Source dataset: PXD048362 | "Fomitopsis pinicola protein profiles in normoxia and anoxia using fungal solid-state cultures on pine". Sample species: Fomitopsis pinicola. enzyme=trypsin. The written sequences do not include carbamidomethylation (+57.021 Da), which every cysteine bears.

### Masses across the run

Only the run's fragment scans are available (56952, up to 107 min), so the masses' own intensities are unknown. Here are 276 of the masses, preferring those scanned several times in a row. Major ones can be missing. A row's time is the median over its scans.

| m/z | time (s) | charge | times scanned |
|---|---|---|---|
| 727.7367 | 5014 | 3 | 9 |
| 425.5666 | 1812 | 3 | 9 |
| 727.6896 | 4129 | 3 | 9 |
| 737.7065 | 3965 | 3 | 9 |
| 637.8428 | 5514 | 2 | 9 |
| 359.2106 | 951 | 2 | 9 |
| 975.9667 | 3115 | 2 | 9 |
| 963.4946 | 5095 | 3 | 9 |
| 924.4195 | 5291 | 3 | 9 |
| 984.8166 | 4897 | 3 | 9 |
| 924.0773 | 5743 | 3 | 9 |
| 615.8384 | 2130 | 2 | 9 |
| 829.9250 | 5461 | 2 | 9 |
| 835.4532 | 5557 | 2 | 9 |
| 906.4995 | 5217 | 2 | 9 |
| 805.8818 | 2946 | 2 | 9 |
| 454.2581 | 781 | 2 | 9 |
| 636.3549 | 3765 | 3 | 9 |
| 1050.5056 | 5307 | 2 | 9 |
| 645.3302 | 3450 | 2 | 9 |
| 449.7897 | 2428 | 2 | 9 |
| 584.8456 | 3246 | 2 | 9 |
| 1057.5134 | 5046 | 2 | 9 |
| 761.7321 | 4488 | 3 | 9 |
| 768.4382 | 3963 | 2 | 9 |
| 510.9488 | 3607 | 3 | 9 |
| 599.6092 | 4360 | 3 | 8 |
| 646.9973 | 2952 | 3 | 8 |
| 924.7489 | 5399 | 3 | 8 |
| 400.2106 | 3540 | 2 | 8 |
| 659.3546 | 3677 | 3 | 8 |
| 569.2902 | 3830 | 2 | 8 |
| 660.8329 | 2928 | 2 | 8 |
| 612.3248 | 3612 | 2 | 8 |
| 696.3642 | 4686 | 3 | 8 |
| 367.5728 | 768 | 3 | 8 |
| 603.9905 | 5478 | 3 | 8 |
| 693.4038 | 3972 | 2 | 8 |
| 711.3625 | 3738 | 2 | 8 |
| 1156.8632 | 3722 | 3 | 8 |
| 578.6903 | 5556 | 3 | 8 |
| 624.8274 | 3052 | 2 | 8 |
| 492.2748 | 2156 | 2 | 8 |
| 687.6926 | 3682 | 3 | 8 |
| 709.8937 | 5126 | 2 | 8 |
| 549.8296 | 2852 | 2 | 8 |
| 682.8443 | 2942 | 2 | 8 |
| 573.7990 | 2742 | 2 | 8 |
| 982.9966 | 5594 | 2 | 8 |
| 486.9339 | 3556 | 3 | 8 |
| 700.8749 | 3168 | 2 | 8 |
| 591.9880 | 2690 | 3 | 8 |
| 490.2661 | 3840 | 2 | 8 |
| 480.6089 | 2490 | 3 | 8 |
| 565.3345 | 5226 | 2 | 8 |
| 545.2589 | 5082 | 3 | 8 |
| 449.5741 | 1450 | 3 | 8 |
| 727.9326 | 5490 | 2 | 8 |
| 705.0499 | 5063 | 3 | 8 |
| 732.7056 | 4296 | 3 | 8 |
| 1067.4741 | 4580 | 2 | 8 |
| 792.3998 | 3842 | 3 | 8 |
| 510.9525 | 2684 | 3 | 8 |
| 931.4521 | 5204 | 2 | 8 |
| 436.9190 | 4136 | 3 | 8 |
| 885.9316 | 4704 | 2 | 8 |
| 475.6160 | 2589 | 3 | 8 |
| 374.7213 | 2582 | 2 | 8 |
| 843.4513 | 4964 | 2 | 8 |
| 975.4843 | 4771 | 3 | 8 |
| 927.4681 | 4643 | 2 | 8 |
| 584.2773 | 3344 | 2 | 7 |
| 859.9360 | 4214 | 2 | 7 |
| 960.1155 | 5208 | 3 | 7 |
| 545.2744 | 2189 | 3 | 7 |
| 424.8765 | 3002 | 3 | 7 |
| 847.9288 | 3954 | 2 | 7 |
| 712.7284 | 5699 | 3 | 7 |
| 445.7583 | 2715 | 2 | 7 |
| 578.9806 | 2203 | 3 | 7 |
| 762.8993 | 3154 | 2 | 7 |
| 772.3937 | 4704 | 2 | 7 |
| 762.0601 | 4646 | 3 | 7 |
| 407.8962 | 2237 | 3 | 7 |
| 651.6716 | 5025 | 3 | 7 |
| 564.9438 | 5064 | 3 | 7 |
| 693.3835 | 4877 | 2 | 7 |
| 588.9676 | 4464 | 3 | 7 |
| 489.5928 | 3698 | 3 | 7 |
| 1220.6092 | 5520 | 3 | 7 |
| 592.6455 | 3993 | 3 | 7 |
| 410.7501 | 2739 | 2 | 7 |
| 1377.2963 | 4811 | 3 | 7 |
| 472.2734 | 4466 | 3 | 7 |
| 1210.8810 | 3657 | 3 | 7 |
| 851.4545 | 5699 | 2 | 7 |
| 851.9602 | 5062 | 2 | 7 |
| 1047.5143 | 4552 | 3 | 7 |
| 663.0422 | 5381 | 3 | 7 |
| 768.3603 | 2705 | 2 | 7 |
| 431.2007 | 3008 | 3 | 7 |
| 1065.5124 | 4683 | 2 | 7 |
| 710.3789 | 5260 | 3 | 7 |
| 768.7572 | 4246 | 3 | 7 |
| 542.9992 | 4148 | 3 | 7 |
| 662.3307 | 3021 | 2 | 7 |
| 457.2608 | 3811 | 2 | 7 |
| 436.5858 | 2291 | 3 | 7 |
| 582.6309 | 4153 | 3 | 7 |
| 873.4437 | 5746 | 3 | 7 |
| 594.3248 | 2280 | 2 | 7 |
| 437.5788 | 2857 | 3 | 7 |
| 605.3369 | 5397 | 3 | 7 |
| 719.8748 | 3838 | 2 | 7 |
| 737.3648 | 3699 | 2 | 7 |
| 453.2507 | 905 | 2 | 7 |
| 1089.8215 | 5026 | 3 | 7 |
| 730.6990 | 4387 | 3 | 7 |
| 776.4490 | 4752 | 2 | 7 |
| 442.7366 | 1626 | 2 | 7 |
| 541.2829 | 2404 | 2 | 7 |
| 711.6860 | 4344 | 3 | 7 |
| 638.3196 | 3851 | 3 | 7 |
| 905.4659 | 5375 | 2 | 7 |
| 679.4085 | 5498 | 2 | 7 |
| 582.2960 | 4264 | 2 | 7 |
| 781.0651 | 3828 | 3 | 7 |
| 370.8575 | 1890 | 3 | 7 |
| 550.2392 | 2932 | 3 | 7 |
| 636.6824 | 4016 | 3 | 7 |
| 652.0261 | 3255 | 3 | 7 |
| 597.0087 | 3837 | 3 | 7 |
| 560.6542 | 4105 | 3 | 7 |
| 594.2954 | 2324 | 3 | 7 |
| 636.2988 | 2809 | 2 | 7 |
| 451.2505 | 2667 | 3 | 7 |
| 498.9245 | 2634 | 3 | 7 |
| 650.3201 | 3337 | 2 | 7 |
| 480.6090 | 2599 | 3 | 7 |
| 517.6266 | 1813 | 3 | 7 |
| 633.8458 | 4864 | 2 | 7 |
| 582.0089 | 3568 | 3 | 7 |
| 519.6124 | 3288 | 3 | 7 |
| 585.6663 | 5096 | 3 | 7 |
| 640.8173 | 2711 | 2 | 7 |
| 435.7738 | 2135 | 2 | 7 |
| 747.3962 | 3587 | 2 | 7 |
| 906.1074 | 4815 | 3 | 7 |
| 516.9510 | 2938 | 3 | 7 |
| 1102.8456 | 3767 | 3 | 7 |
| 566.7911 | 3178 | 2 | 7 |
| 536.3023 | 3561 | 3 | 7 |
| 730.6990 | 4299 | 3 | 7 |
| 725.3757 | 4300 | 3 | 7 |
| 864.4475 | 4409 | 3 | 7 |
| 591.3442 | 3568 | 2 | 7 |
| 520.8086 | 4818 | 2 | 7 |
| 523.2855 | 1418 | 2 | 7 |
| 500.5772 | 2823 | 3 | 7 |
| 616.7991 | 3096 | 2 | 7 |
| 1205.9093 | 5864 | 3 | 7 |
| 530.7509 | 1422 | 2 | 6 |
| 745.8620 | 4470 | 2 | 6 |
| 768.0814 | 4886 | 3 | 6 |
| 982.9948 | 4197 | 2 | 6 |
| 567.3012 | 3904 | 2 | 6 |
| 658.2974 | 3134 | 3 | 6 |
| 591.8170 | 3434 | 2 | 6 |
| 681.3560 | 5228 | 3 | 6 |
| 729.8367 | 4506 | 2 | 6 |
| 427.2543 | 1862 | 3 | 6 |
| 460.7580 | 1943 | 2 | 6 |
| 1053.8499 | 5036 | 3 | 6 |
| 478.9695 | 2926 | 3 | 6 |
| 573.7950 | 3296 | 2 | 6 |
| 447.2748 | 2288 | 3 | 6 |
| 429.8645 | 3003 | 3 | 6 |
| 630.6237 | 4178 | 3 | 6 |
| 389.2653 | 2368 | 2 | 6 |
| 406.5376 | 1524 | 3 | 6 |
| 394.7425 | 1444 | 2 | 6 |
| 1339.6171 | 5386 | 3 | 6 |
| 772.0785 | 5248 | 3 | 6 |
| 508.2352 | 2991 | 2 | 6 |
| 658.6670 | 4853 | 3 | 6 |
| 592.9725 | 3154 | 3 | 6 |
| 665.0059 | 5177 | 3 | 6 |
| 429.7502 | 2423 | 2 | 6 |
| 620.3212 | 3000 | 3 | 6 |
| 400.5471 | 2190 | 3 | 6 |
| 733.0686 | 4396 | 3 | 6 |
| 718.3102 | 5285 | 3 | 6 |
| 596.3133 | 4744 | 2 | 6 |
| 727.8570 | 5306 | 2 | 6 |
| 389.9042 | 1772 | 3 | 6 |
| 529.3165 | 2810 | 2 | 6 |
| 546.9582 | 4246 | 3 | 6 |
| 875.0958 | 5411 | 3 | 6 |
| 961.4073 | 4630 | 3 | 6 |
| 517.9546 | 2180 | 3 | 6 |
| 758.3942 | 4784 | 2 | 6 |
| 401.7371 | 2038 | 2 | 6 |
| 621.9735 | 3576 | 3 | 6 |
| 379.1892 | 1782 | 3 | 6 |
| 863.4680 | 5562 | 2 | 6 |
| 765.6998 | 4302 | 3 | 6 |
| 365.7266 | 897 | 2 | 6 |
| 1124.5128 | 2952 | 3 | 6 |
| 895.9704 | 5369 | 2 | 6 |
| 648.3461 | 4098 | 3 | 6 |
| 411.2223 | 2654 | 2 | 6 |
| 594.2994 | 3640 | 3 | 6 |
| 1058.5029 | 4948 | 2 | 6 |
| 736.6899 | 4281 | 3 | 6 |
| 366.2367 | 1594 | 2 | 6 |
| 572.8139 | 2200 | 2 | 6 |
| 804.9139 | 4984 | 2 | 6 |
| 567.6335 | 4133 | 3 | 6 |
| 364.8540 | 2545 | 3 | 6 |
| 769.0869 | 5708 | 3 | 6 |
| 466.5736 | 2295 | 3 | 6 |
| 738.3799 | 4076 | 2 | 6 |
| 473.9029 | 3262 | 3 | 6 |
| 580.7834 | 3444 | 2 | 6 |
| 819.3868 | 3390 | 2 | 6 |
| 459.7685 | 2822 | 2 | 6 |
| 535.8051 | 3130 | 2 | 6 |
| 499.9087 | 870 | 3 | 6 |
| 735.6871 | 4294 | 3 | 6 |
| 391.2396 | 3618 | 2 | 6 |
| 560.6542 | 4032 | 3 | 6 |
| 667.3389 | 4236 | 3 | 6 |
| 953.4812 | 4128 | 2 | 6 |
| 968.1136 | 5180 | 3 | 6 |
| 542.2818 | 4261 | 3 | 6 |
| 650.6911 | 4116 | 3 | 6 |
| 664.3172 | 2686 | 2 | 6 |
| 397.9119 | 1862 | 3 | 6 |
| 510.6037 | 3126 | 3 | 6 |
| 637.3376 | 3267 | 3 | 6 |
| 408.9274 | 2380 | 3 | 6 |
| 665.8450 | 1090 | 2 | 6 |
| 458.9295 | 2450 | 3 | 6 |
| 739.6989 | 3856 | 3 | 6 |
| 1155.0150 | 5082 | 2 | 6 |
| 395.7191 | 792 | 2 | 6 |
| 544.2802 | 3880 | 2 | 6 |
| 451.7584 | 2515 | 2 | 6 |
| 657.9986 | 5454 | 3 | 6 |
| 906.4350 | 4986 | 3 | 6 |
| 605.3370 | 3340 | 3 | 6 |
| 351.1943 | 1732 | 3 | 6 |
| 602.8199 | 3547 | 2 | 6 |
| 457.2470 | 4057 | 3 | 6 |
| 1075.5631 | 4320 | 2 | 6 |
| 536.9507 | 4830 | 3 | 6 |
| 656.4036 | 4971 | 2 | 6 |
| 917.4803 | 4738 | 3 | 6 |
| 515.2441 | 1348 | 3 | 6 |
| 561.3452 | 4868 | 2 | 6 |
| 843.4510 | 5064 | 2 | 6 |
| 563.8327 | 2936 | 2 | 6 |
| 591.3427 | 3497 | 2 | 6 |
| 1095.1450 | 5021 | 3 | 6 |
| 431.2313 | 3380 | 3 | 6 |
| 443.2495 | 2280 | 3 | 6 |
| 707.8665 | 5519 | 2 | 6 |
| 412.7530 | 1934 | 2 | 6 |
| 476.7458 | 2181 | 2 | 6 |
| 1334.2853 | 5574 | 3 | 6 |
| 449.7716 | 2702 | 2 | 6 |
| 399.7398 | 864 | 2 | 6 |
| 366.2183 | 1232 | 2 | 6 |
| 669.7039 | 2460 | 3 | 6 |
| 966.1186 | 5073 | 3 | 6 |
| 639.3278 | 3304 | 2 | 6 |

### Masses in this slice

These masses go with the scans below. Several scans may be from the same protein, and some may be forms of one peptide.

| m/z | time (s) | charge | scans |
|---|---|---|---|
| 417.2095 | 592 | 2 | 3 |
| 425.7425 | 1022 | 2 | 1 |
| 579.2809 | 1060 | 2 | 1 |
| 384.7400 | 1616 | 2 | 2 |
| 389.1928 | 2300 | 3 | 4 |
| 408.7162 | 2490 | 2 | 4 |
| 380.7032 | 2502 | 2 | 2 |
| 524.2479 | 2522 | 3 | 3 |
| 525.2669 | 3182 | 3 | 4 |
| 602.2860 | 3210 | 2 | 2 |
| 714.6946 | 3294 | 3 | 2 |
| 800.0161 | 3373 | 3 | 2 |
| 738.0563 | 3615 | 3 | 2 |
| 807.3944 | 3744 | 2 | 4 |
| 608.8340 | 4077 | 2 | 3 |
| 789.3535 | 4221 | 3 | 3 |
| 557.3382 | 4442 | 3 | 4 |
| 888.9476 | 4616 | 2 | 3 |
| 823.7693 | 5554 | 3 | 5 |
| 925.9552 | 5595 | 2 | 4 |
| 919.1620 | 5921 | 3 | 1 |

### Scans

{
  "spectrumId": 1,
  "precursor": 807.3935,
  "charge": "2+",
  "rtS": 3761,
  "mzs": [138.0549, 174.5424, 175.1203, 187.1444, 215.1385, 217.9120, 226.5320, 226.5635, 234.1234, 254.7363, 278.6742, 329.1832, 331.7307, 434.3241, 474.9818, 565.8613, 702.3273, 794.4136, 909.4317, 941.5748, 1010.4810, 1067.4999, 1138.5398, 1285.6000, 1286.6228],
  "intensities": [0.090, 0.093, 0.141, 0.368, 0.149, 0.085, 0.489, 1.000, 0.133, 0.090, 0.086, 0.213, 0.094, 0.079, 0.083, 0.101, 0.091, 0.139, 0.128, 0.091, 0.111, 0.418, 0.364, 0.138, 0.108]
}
Peaks accounted for: y1 at 175.1203, y6 at 794.4136, y7 at 909.4317, y8 at 1010.4810, y9 at 1067.4999, y10 at 1138.5398, y11 at 1285.6000, b2 at 215.1385, b3 at 329.1832, a2 at 187.1444
Putative IDs:
1) TLNFAGTDEVVYER - confident
Protein: Ketol-acid reductoisomerase, mitochondrial (FOMPIDRAFT_1024953, S8E2N2, Fomitopsis schrenkii)

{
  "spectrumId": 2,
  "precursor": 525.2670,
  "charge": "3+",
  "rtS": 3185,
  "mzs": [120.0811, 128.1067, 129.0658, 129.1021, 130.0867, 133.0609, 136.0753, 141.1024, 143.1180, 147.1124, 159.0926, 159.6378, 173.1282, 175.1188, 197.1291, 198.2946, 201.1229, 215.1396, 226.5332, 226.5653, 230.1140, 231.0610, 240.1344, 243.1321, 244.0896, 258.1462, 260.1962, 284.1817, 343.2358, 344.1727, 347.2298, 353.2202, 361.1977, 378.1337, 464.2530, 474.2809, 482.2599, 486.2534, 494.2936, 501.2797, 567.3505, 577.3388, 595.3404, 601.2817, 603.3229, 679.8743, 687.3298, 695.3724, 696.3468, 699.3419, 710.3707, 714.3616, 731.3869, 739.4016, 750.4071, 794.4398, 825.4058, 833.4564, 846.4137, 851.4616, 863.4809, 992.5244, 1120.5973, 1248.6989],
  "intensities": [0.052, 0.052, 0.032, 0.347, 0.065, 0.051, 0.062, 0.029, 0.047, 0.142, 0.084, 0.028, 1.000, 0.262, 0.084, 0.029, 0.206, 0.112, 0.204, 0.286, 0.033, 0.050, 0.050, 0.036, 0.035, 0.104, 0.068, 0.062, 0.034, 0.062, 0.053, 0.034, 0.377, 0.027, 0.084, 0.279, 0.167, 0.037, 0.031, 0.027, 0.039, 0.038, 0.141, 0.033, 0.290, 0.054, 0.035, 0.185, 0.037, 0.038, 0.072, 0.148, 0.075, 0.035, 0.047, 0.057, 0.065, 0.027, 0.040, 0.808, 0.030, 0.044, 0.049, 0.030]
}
Peaks accounted for: y1 at 175.1188, y2 at 361.1977, y3 at 474.2809, y4 at 603.3229, y5 at 731.3869, y6 at 846.4137, b2 at 243.1321, y2-NH3 at 344.1727, y5-NH3 at 714.3616, b3-H2O at 353.2202, b4-H2O at 482.2599, b5-H2O at 595.3404, b6-H2O at 710.3707, b7-H2O at 825.4058, a2 at 215.1396, a3 at 343.2358, internal-KEID at 486.2534, immonium W at 159.0926
Putative IDs:
1) ELKEIDDQEIWR - confident
Protein: Ketol-acid reductoisomerase, mitochondrial (FOMPIDRAFT_1024953, S8E2N2, Fomitopsis schrenkii)

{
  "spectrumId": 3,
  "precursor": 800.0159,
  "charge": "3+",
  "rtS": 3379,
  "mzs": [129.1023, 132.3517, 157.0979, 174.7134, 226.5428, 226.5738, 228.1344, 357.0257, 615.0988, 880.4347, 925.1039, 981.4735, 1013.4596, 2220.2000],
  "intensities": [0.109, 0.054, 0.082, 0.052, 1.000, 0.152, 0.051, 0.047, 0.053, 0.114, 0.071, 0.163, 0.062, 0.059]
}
Peaks accounted for: y8 at 880.4347, y9 at 981.4735, b2 at 157.0979, b3 at 228.1344, a2 at 129.1023
Putative IDs:
1) GVAM[Oxidation]SM[Oxidation]YNTDDSITGFAHSSFK - tentative
Protein: Isocitrate dehydrogenase [NADP] (FOMPIDRAFT_1022528, S8EIW0, Fomitopsis schrenkii), if the peptide is right

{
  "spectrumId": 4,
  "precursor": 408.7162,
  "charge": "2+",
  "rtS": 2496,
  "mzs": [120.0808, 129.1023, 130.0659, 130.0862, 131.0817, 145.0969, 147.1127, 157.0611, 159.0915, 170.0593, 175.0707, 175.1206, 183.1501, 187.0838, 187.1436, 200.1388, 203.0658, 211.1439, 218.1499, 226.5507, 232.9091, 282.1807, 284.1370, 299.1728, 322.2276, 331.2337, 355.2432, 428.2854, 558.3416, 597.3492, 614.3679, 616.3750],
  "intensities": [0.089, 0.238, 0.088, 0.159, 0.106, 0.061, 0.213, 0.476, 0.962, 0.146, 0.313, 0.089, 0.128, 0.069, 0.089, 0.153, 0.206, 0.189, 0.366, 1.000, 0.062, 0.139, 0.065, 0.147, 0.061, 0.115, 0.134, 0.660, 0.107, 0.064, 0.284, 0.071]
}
Peaks accounted for: y1 at 147.1127, y2 at 218.1499, y3 at 331.2337, y4 at 428.2854, y5 at 614.3679, b2 at 203.0658, y1-H2O at 129.1023, y1-NH3 at 130.0862, y2-H2O at 200.1388, y5-NH3 2+ at 299.1728, a2 at 175.0707, internal-PL-CO at 183.1501, internal-PL at 211.1439, internal-PLA at 282.1807, internal-WP at 284.1370, immonium W at 159.0915
Putative IDs:
1) SDWPLAK - confident
Protein: Ketol-acid reductoisomerase, mitochondrial (FOMPIDRAFT_1024953, S8E2N2, Fomitopsis schrenkii)

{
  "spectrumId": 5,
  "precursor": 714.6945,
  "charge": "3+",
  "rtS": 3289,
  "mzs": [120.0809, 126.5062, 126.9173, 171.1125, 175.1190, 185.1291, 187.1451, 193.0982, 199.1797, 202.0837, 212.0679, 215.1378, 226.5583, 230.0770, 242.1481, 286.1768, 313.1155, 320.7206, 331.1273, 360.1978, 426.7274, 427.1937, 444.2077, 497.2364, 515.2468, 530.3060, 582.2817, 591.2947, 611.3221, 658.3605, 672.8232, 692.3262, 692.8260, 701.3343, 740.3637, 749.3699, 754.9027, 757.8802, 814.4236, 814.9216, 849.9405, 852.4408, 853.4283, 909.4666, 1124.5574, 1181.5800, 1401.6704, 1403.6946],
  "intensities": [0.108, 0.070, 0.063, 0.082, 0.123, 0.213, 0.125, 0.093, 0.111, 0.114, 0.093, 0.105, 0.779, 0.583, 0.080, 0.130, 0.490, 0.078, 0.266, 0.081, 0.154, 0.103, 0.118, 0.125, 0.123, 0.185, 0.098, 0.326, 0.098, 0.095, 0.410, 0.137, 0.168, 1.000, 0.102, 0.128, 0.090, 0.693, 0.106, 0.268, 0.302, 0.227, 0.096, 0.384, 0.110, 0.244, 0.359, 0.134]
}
Peaks accounted for: y1 at 175.1190, y3 at 360.1978, y5 at 530.3060, y6 at 658.3605, y8 at 852.4408, y8 2+ at 426.7274, y9 at 909.4666, y11 at 1124.5574, y12 at 1181.5800, y12 2+ at 591.2947, y13 2+ at 672.8232, y14 at 1401.6704, y14 2+ at 701.3343, y15 2+ at 757.8802, y16 2+ at 814.4236, y17 2+ at 849.9405, b2 at 230.0770, b3 at 331.1273, b4 at 444.2077, b5 at 515.2468, y12-H2O 2+ at 582.2817, y14-H2O 2+ at 692.3262, y14-NH3 2+ at 692.8260, y15-NH3 2+ at 749.3699, b2-H2O at 212.0679, b3-H2O at 313.1155, b5-H2O at 497.2364, a2 at 202.0837, internal-IG at 171.1125, internal-LA at 185.1291, internal-TL-CO at 187.1451, internal-TL at 215.1378, internal-TLA at 286.1768
Putative IDs:
1) NDTLALIGYGSQGHGQGLNAR - confident
Protein: Ketol-acid reductoisomerase, mitochondrial (FOMPIDRAFT_1024953, S8E2N2, Fomitopsis schrenkii)

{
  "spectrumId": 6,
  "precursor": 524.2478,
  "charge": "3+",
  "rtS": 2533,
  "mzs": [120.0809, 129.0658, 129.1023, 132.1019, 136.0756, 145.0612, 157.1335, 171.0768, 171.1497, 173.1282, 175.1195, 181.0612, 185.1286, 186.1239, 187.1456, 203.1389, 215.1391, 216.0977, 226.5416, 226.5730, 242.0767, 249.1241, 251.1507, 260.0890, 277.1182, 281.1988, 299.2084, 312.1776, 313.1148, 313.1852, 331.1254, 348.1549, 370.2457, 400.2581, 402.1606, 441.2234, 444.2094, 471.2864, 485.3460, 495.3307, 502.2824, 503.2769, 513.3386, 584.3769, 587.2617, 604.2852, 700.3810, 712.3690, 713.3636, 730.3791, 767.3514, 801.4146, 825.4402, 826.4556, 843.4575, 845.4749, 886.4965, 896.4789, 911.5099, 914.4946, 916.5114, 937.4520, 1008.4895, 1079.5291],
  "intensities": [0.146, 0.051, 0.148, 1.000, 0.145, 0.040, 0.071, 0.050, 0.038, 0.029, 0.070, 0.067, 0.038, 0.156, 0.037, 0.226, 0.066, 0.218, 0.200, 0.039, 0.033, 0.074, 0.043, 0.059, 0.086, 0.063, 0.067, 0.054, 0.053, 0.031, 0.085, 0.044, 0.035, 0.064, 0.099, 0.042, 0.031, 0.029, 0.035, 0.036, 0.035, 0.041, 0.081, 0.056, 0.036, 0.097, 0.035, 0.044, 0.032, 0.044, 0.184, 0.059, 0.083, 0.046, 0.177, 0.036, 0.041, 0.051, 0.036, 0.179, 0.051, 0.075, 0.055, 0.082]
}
Peaks accounted for: y1 at 175.1195, y2 at 312.1776, y3 at 441.2234, y4 at 604.2852, y5 at 767.3514, y7 at 937.4520, y8 at 1008.4895, y9 at 1079.5291, b2 at 216.0977, y4-NH3 at 587.2617, internal-AAGI at 313.1852, internal-FEA at 348.1549, immonium F at 120.0809, immonium Y at 136.0756
Putative IDs:
1) SQFEAAGIYYEHR - confident
Protein: Isocitrate dehydrogenase [NADP] (FOMPIDRAFT_1022528, S8EIW0, Fomitopsis schrenkii)
Looks chimeric with: GKITIADSGAI, 2+, precursor 523.30. Ions: y1 at 132.1019, b2 at 186.1239, y2 at 203.1389, b3 at 299.2084, b4 at 400.2581, b5 at 513.3386, b6 at 584.3769, b9 at 843.4575, b10 at 914.4946

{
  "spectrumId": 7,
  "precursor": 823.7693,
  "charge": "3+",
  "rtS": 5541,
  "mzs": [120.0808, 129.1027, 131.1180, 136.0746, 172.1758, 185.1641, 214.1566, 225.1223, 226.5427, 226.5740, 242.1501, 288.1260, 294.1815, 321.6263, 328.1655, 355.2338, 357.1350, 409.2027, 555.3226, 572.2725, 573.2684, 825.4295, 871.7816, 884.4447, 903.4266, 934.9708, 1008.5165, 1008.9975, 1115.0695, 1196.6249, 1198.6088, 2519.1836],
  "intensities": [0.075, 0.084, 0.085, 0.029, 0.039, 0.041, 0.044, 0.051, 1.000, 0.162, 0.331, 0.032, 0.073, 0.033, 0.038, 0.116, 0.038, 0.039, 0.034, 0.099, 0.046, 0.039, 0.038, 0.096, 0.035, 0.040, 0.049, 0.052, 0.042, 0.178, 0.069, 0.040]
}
Peaks accounted for: y2 at 294.1815, y4 at 572.2725, y10 at 1196.6249, y16 2+ at 884.4447, y17 2+ at 934.9708, b2 at 242.1501, b3 at 355.2338, y1-H2O at 129.1027, b2-NH3 at 225.1223, a2 at 214.1566, immonium F at 120.0808, immonium Y at 136.0746
Putative IDs:
1) LQLVFTPSDGSKPSILDVYDFK - fairly confident
Protein: Isocitrate dehydrogenase [NADP] (FOMPIDRAFT_1022528, S8EIW0, Fomitopsis schrenkii)

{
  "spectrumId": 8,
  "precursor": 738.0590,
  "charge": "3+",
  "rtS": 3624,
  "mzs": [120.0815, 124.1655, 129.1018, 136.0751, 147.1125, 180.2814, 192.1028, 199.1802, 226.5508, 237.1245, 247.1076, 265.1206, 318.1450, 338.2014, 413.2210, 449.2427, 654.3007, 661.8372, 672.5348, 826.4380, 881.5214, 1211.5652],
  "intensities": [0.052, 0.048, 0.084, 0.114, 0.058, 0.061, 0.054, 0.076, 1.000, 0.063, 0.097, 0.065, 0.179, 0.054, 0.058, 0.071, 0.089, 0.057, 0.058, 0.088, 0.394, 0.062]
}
Peaks accounted for: y1 at 147.1125, y8 at 881.5214, b2 at 265.1206, b4 at 449.2427, y1-H2O at 129.1018, b2-H2O at 247.1076, b3-H2O at 318.1450, a2 at 237.1245, immonium Y at 136.0751
Putative IDs:
1) YTALLLSENNPDPRPLEAAK - tentative
Protein: Pre-mRNA-splicing factor SYF1 (FOMPIDRAFT_1154552, S8ELE8, Fomitopsis schrenkii), if the peptide is right

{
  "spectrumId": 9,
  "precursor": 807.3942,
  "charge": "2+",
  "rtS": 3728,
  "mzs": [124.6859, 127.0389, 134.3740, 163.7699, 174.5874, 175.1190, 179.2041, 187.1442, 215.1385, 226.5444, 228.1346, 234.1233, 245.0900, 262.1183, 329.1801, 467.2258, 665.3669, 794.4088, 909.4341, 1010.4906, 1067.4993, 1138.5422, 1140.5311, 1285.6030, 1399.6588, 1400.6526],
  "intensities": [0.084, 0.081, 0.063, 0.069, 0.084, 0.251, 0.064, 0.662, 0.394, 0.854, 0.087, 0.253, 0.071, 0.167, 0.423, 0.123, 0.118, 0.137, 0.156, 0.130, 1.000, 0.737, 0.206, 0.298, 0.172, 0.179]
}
Same precursor as scan 1. Recurring here: that scan's b3, y1, y6, y7, y8, y9, y10 and y11.
Peaks accounted for: y1 at 175.1190, y3 at 467.2258, y5 at 665.3669, y6 at 794.4088, y7 at 909.4341, y8 at 1010.4906, y9 at 1067.4993, y10 at 1138.5422, y11 at 1285.6030, y12 at 1399.6588, b2 at 215.1385, b3 at 329.1801, a2 at 187.1442, internal-LN at 228.1346, internal-NF-CO at 234.1233, internal-NF at 262.1183, y12 13C at 1400.6526
Putative IDs:
1) TLNFAGTDEVVYER - confident
Protein: Ketol-acid reductoisomerase, mitochondrial (FOMPIDRAFT_1024953, S8E2N2, Fomitopsis schrenkii)

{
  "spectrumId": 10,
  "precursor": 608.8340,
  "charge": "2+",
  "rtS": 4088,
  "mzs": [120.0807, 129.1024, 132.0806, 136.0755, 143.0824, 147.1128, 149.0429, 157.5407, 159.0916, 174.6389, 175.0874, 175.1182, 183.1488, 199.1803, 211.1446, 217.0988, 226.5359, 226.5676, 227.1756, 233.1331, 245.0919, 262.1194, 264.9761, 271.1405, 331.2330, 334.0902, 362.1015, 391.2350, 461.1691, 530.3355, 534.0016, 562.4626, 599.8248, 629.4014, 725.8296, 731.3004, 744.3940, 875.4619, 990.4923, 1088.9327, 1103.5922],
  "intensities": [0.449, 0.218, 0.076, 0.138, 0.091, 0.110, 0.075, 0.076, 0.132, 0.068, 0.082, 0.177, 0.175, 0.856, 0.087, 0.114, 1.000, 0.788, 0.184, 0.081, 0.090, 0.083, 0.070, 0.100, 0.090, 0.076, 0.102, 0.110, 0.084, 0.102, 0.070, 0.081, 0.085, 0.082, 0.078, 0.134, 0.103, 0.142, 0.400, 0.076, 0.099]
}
Peaks accounted for: y1 at 147.1128, y3 at 331.2330, y5 at 530.3355, y6 at 629.4014, y8 at 875.4619, y9 at 990.4923, y10 at 1103.5922, b2 at 227.1756, y1-H2O at 129.1024, a2 at 199.1803, parent-H2O 2+ at 599.8248, internal-AQA at 271.1405, internal-DDM at 362.1015, internal-DDMV at 461.1691
Putative IDs:
1) LIDDMVAQAIK - confident
Protein: Isocitrate dehydrogenase [NADP] (FOMPIDRAFT_1022528, S8EIW0, Fomitopsis schrenkii)

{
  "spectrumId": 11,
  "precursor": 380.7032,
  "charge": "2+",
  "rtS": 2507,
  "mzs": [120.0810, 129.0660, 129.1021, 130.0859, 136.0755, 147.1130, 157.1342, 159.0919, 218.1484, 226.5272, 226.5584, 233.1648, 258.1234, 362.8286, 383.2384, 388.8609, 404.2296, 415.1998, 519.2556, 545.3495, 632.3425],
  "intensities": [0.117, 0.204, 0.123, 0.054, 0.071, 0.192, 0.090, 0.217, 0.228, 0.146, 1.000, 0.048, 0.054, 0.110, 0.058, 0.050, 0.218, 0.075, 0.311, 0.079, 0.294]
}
Peaks accounted for: y1 at 147.1130, y2 at 218.1484, y3 at 404.2296, y4 at 519.2556, y5 at 632.3425, b2 at 129.0660, y1-H2O at 129.1021, y1-NH3 at 130.0859, internal-WA at 258.1234, internal-LDW at 415.1998, immonium W at 159.0919
Putative IDs:
1) GALDWAK - confident
Protein: Ketol-acid reductoisomerase, mitochondrial (FOMPIDRAFT_1024953, S8E2N2, Fomitopsis schrenkii)

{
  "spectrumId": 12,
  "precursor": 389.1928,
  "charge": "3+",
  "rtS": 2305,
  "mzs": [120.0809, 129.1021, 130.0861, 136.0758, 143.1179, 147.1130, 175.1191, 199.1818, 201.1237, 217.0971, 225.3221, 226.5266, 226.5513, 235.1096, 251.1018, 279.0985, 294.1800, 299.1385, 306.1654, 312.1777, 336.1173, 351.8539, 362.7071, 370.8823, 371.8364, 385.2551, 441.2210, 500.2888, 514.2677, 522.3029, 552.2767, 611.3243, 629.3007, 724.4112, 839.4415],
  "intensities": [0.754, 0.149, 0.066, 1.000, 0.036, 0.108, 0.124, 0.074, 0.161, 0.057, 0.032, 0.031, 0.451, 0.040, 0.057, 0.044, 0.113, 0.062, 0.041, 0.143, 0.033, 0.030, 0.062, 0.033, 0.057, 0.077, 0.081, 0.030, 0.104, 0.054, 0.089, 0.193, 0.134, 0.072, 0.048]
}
Peaks accounted for: y1 at 175.1191, y2 at 312.1777, y3 at 441.2210, y5 at 611.3243, y5 2+ at 306.1654, y6 at 724.4112, y6 2+ at 362.7071, y7 at 839.4415, a2 at 299.1385, immonium Y at 136.0758
Putative IDs:
1) YYDLGLEHR - confident
Protein: Isocitrate dehydrogenase [NADP] (FOMPIDRAFT_1022528, S8EIW0, Fomitopsis schrenkii)

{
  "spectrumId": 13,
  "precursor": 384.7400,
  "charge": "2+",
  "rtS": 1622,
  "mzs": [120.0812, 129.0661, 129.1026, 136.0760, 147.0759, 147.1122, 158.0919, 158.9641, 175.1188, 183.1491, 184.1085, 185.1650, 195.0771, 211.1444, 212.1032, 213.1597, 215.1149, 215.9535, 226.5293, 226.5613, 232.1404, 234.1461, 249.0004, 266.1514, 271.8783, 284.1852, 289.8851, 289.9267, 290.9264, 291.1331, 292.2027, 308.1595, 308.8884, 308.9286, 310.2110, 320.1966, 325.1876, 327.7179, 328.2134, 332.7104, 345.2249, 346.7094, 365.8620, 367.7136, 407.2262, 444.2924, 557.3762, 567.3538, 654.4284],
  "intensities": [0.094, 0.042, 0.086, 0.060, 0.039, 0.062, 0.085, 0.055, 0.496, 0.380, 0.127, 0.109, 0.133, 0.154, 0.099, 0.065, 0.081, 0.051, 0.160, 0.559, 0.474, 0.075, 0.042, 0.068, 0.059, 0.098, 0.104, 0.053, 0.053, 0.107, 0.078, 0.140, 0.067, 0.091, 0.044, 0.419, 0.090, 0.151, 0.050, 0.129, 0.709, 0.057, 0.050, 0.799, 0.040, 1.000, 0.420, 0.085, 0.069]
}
Peaks accounted for: y1 at 175.1188, y2 at 232.1404, y3 at 345.2249, y4 at 444.2924, y5 at 557.3762, y6 at 654.4284, y6 2+ at 327.7179, b2 at 212.1032, b3 at 325.1876, y1-NH3 at 158.0919, y2-NH3 at 215.1149, b2-NH3 at 195.0771, b3-NH3 at 308.1595, b4-NH3 at 407.2262, a2 at 184.1085, internal-PI-CO at 183.1491, internal-IV-CO at 185.1650, internal-PI at 211.1444, internal-IV at 213.1597, internal-PIV at 310.2110
Putative IDs:
1) NPIVIGR - confident
Protein: Isocitrate dehydrogenase [NADP] (FOMPIDRAFT_1022528, S8EIW0, Fomitopsis schrenkii)

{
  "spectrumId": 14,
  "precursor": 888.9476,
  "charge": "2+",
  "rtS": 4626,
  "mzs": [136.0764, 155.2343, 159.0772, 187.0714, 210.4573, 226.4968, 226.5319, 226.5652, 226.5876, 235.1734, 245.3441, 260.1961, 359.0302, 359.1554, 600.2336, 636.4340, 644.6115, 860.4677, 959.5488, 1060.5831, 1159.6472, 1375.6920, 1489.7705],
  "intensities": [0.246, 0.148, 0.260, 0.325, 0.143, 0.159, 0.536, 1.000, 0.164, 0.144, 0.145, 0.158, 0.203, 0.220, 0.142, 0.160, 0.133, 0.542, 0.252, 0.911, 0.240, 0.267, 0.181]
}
Peaks accounted for: y2 at 260.1961, y8 at 860.4677, y9 at 959.5488, y10 at 1060.5831, y11 at 1159.6472, y14 at 1489.7705, b2 at 187.0714, b6-H2O at 600.2336, a2 at 159.0772, internal-SAEA at 359.1554
Putative IDs:
1) DATNDTVTVESAEAILK - fairly confident
Protein: Isocitrate dehydrogenase [NADP] (FOMPIDRAFT_1022528, S8EIW0, Fomitopsis schrenkii)

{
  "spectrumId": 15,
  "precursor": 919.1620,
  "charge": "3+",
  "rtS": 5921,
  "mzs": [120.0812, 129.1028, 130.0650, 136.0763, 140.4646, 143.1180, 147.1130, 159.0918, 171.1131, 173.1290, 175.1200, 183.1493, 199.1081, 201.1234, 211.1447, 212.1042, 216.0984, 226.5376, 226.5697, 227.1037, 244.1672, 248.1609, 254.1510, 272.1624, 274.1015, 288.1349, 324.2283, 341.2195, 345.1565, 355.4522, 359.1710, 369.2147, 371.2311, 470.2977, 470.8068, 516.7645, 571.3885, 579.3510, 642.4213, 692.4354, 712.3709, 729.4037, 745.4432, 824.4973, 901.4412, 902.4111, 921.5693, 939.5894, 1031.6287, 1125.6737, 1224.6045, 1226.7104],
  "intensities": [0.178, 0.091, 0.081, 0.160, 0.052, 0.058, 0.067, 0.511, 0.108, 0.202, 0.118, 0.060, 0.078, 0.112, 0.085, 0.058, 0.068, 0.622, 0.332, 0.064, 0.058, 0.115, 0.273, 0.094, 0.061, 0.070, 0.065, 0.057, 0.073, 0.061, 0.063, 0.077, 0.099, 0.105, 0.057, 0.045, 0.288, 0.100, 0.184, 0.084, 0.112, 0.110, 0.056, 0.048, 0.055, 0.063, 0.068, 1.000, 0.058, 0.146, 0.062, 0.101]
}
Peaks accounted for: y1 at 147.1130, y2 at 248.1609, y5 at 571.3885, y6 at 642.4213, y9 at 939.5894, y9 2+ at 470.2977, y10 at 1125.6737, y11 at 1226.7104, b3 at 272.1624, b4 at 371.2311, b7 at 729.4037, y1-H2O at 129.1028, y9-H2O at 921.5693, b3-H2O at 254.1510, b7-NH3 at 712.3709, a3 at 244.1672, internal-VA-CO at 143.1180, internal-VA at 171.1131, internal-LS-CO at 173.1290, internal-PL-CO at 183.1493, internal-PT at 199.1081, internal-LS at 201.1234, internal-PL at 211.1447, internal-QS at 216.0984, internal-TW at 288.1349, internal-PLI at 324.2283, internal-NLL at 341.2195, internal-PTVA at 369.2147, internal-PTVAPL at 579.3510, immonium W at 159.0918
Putative IDs:
1) GTIVMNLLSDAAQSQTWPTVAPLITK - fairly confident
Protein: Ketol-acid reductoisomerase, mitochondrial (FOMPIDRAFT_1024953, S8E2N2, Fomitopsis schrenkii)

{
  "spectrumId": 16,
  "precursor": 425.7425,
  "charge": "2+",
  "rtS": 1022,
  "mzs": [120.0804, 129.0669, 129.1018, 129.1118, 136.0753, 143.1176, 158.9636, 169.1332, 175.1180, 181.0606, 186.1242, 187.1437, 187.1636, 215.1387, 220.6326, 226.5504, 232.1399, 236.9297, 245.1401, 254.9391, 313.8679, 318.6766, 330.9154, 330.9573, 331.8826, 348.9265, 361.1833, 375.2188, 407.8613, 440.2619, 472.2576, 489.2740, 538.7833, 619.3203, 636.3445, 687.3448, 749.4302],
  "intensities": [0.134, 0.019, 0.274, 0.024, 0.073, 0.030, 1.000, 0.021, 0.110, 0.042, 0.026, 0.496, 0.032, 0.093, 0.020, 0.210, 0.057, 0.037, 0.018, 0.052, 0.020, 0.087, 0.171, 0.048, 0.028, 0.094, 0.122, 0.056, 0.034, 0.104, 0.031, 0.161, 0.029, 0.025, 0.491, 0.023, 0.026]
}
Peaks accounted for: y1 at 175.1180, y2 at 232.1399, y3 at 361.1833, y4 at 489.2740, y4 2+ at 245.1401, y5 at 636.3445, y5 2+ at 318.6766, y6 at 749.4302, y6 2+ at 375.2188, b2 at 215.1387, y5-NH3 at 619.3203, a2 at 187.1437, immonium F at 120.0804, immonium R at 129.1118
Putative IDs:
1) TLFKEGR - confident
Protein: Ketol-acid reductoisomerase, mitochondrial (FOMPIDRAFT_1024953, S8E2N2, Fomitopsis schrenkii)

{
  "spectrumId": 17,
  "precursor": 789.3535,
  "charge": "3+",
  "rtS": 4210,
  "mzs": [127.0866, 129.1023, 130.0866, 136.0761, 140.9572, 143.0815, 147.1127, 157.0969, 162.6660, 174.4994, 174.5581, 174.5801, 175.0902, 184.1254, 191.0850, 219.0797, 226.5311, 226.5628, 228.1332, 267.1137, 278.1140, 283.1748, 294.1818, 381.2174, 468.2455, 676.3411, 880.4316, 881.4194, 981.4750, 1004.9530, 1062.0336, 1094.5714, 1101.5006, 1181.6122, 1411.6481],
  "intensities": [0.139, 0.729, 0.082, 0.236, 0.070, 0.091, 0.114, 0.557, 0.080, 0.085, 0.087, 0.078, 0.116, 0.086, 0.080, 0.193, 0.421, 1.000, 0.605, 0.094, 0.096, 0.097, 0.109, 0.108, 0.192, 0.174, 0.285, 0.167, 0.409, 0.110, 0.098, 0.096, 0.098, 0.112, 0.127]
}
Peaks accounted for: y1 at 147.1127, y2 at 294.1818, y3 at 381.2174, y4 at 468.2455, y6 at 676.3411, y8 at 880.4316, y9 at 981.4750, y10 at 1094.5714, y13 at 1411.6481, b2 at 157.0969, b3 at 228.1332, y1-NH3 at 130.0866, a2 at 129.1023, internal-MS-CO at 191.0850, internal-MS at 219.0797, internal-YN at 278.1140, immonium Y at 136.0761
Putative IDs:
1) GVAMSMYNTDDSITGFAHSSFK - confident
Protein: Isocitrate dehydrogenase [NADP] (FOMPIDRAFT_1022528, S8EIW0, Fomitopsis schrenkii)

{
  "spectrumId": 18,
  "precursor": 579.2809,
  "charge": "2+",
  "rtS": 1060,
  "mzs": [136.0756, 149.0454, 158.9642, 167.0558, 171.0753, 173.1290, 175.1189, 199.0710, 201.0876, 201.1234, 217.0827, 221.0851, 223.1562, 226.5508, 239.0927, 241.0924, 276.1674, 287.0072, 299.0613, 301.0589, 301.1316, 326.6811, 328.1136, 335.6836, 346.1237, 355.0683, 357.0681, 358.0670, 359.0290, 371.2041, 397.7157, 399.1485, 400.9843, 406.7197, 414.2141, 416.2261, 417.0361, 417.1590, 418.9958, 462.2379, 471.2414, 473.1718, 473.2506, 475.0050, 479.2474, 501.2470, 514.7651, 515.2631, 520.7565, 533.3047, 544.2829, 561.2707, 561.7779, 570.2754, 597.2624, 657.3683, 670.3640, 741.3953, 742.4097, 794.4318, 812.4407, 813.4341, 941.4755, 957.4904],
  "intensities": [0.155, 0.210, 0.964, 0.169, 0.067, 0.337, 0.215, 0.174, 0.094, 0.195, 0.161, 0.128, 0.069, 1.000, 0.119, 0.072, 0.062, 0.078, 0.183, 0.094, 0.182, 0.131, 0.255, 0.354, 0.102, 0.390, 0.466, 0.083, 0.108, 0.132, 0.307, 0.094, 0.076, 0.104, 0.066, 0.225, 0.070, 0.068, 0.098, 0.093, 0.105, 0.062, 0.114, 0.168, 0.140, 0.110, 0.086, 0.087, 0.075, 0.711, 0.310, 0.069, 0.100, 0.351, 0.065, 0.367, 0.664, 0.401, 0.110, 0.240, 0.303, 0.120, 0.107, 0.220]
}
Peaks accounted for: y1 at 175.1189, y2 at 276.1674, y5 at 533.3047, y6 at 670.3640, y6 2+ at 335.6836, y7 at 741.3953, y7 2+ at 371.2041, y8 at 812.4407, y8 2+ at 406.7197, y9 at 941.4755, y9 2+ at 471.2414, y10 2+ at 514.7651, b2 at 217.0827, b3 at 346.1237, b4 at 417.1590, y6-H2O 2+ at 326.6811, y8-H2O at 794.4318, y8-H2O 2+ at 397.7157, y9-H2O 2+ at 462.2379, b2-H2O at 199.0710, b3-H2O at 328.1136, b4-H2O at 399.1485, parent-H2O 2+ at 570.2754, internal-TV-CO at 173.1290, internal-EA at 201.0876, internal-TV at 201.1234, y10 2+ 13C at 515.2631
Putative IDs:
1) ESEAAHGTVTR - confident
Protein: Isocitrate dehydrogenase [NADP] (FOMPIDRAFT_1022528, S8EIW0, Fomitopsis schrenkii)

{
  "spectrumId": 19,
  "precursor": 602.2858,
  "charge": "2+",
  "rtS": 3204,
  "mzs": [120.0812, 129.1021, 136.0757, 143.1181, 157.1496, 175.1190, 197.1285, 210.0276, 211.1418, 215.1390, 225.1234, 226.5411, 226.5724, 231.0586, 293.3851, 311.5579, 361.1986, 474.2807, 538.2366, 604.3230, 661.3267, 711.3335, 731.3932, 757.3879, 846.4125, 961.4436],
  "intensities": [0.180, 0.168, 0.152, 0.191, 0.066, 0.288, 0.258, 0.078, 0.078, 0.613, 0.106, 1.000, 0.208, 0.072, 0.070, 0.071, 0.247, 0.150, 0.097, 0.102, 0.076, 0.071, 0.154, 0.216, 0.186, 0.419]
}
Compared with scan 2, this peptide measures about 370.22 Da lighter. Recurring here: scan 2's y1, y2, y3, y5 and y6.
Peaks accounted for: y1 at 175.1190, y2 at 361.1986, y3 at 474.2807, y5 at 731.3932, y6 at 846.4125, y7 at 961.4436, b2-H2O at 225.1234, a2 at 215.1390
Putative IDs:
1) EIDDQEIWR - confident
Protein: Ketol-acid reductoisomerase, mitochondrial (FOMPIDRAFT_1024953, S8E2N2, Fomitopsis schrenkii)

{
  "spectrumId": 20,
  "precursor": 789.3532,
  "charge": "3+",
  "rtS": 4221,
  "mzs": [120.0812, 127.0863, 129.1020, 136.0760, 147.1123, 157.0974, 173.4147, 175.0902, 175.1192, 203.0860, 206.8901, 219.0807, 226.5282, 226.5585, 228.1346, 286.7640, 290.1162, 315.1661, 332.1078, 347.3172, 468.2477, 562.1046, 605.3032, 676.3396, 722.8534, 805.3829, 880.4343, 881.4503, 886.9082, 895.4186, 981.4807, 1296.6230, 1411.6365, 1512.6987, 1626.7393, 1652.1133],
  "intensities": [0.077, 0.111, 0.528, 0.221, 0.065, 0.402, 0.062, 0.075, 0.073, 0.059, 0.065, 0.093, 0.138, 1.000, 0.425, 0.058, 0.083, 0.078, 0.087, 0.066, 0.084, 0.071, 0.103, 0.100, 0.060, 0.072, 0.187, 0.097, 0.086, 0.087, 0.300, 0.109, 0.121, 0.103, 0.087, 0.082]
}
The same precursor as scan 17 and at about the same time. Recurring here: that scan's b2, b3, y1, y4, y6, y8, y9 and y13.
Peaks accounted for: y1 at 147.1123, y4 at 468.2477, y5 at 605.3032, y6 at 676.3396, y8 at 880.4343, y9 at 981.4807, y12 at 1296.6230, y13 at 1411.6365, y14 at 1512.6987, y15 at 1626.7393, y16 2+ at 895.4186, b2 at 157.0974, b3 at 228.1346, a2 at 129.1020, internal-AM-CO at 175.0902, internal-AM at 203.0860, internal-MS at 219.0807, internal-AMS at 290.1162, internal-TDD at 332.1078, immonium F at 120.0812, immonium Y at 136.0760
Putative IDs:
1) GVAMSMYNTDDSITGFAHSSFK - confident
Protein: Isocitrate dehydrogenase [NADP] (FOMPIDRAFT_1022528, S8EIW0, Fomitopsis schrenkii)

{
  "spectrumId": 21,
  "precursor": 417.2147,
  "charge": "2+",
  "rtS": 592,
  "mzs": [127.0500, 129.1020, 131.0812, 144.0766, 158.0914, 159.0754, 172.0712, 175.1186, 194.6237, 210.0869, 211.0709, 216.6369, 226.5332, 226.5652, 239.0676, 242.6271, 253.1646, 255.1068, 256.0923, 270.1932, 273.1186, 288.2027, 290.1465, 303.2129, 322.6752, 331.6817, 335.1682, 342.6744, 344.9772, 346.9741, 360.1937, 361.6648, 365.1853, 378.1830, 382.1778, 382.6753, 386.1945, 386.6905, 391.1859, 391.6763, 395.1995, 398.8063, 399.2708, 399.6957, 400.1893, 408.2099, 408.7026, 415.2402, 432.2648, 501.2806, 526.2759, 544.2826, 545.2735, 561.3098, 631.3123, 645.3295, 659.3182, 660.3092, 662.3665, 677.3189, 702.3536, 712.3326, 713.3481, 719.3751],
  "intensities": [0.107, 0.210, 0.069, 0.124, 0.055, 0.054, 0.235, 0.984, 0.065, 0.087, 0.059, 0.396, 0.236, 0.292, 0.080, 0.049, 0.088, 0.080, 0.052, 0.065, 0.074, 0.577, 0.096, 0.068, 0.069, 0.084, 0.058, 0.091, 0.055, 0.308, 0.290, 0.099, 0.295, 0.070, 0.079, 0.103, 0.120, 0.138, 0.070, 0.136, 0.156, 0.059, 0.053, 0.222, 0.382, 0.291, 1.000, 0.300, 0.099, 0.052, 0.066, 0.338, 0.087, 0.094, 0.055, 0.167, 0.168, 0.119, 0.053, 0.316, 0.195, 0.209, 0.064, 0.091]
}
Peaks accounted for: y1 at 175.1186, y3 at 432.2648, y4 at 561.3098, y5 at 662.3665, y5 2+ at 331.6817, y6 at 719.3751, y6 2+ at 360.1937, b2 at 172.0712, b3 at 273.1186, b6 at 659.3182, y1-NH3 at 158.0914, y3-NH3 at 415.2402, y4-NH3 at 544.2826, y5-NH3 at 645.3295, y5-H2O 2+ at 322.6752, y6-NH3 at 702.3536, b3-H2O at 255.1068, b3-NH3 at 256.0923, a2 at 144.0766, a6 at 631.3123, parent-H2O 2+ at 408.2099, parent-NH3 2+ at 408.7026, internal-GT-CO at 131.0812, internal-GT at 159.0754
Putative IDs:
1) NGTETRR - fairly confident
Protein: Ketol-acid reductoisomerase, mitochondrial (FOMPIDRAFT_1024953, S8E2N2, Fomitopsis schrenkii)

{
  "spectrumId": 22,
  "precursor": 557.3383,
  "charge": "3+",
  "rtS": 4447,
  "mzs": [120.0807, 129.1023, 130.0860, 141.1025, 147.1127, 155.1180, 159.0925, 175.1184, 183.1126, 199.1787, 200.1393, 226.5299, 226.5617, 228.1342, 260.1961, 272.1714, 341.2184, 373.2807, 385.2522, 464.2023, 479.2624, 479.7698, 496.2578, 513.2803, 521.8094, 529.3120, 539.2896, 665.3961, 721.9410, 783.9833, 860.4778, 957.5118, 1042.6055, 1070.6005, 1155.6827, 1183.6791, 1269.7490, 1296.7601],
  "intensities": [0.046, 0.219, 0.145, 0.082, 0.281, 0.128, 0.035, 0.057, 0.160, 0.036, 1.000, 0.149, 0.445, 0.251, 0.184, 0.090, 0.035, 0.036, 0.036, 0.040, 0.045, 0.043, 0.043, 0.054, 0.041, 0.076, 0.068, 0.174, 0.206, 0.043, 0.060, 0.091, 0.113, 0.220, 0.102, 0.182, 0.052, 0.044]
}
Peaks accounted for: y1 at 147.1127, y2 at 260.1961, y3 at 373.2807, y12 2+ at 665.3961, y13 2+ at 721.9410, b2 at 228.1342, b3 at 341.2184, y1-H2O at 129.1023, y1-NH3 at 130.0860, a2 at 200.1393, immonium F at 120.0807
Putative IDs:
1) NILGGTVFREPIILK - fairly confident
Protein: Isocitrate dehydrogenase [NADP] (FOMPIDRAFT_1022528, S8EIW0, Fomitopsis schrenkii)

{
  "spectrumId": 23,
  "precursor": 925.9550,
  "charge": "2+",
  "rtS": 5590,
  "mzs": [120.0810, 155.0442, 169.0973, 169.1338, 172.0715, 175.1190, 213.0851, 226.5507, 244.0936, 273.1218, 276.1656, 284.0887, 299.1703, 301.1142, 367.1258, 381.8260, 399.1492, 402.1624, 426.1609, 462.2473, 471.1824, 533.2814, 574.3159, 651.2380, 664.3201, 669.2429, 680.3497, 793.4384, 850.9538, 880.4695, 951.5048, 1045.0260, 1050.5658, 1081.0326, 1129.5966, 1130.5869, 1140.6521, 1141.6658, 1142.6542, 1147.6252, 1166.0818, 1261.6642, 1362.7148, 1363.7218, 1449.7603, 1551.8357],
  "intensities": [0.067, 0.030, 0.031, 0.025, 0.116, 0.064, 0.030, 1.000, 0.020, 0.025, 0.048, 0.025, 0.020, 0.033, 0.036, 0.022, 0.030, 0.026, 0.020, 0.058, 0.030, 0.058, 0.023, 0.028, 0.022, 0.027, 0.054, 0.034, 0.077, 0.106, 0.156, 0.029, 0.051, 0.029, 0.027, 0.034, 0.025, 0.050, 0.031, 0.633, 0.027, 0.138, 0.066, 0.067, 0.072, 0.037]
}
Peaks accounted for: y1 at 175.1190, y2 at 276.1656, y3 at 462.2473, y4 at 533.2814, y5 at 680.3497, y6 at 793.4384, y7 at 880.4695, y8 at 951.5048, y9 at 1050.5658, y10 at 1147.6252, y10 2+ at 574.3159, y11 at 1261.6642, y12 at 1362.7148, y13 at 1449.7603, b2 at 172.0715, b3 at 301.1142, b4 at 402.1624, y10-NH3 at 1130.5869, b2-NH3 at 155.0442, b3-NH3 at 284.0887, b5-H2O at 471.1824, a3 at 273.1218, internal-NE at 244.0936, immonium F at 120.0810, y12 13C at 1363.7218
Putative IDs:
1) GNETSTNPVASIFAWTR - confident
Protein: Isocitrate dehydrogenase [NADP] (FOMPIDRAFT_1022528, S8EIW0, Fomitopsis schrenkii)

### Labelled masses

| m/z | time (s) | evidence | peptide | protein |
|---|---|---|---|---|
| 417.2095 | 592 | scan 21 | NGTETRR | Ketol-acid reductoisomerase, mitochondrial (S8E2N2) |
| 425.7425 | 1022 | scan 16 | TLFKEGR | Ketol-acid reductoisomerase, mitochondrial (S8E2N2) |
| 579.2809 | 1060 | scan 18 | ESEAAHGTVTR | Isocitrate dehydrogenase [NADP] (S8EIW0) |
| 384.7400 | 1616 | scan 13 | NPIVIGR | Isocitrate dehydrogenase [NADP] (S8EIW0) |
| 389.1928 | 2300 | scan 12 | YYDLGLEHR | Isocitrate dehydrogenase [NADP] (S8EIW0) |
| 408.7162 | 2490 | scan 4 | SDWPLAK | Ketol-acid reductoisomerase, mitochondrial (S8E2N2) |
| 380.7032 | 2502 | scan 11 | GALDWAK | Ketol-acid reductoisomerase, mitochondrial (S8E2N2) |
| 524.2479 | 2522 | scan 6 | SQFEAAGIYYEHR | Isocitrate dehydrogenase [NADP] (S8EIW0) |
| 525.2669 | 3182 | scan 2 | ELKEIDDQEIWR | Ketol-acid reductoisomerase, mitochondrial (S8E2N2) |
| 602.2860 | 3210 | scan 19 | EIDDQEIWR | Ketol-acid reductoisomerase, mitochondrial (S8E2N2) |
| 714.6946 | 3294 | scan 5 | NDTLALIGYGSQGHGQGLNAR | Ketol-acid reductoisomerase, mitochondrial (S8E2N2) |
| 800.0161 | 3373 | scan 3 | GVAM[Oxidation]SM[Oxidation]YNTDDSITGFAHSSFK (uncertain) | Isocitrate dehydrogenase [NADP] (S8EIW0), if the peptide is right |
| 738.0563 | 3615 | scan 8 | YTALLLSENNPDPRPLEAAK (uncertain) | Pre-mRNA-splicing factor SYF1 (S8ELE8), if the peptide is right |
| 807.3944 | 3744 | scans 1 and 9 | TLNFAGTDEVVYER | Ketol-acid reductoisomerase, mitochondrial (S8E2N2) |
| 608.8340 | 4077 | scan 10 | LIDDMVAQAIK | Isocitrate dehydrogenase [NADP] (S8EIW0) |
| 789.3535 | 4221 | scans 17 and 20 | GVAMSMYNTDDSITGFAHSSFK | Isocitrate dehydrogenase [NADP] (S8EIW0) |
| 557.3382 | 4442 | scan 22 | NILGGTVFREPIILK | Isocitrate dehydrogenase [NADP] (S8EIW0) |
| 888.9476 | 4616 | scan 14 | DATNDTVTVESAEAILK | Isocitrate dehydrogenase [NADP] (S8EIW0) |
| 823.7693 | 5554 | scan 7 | LQLVFTPSDGSKPSILDVYDFK | Isocitrate dehydrogenase [NADP] (S8EIW0) |
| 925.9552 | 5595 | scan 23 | GNETSTNPVASIFAWTR | Isocitrate dehydrogenase [NADP] (S8EIW0) |
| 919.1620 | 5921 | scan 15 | GTIVMNLLSDAAQSQTWPTVAPLITK | Ketol-acid reductoisomerase, mitochondrial (S8E2N2) |

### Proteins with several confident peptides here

- Scans 1, 2, 4, 5, 9, 11, 15, 16, 19 and 21: 9 peptides of Ketol-acid reductoisomerase, mitochondrial (FOMPIDRAFT_1024953, S8E2N2, Fomitopsis schrenkii). These scans cover residues 58-78, 85-105, 146-171, 213-219, 331-337, 356-362 and 379-390 of its 404 residues.
- Scans 6, 7, 10, 12, 13, 14, 17, 18, 20, 22 and 23: 10 peptides of Isocitrate dehydrogenase [NADP] (FOMPIDRAFT_1022528, S8EIW0, Fomitopsis schrenkii). These scans cover residues 24-49, 84-98, 109-115, 135-156, 159-180, 219-242, 286-296 and 304-320 of its 397 residues. Scan 3 may belong here too.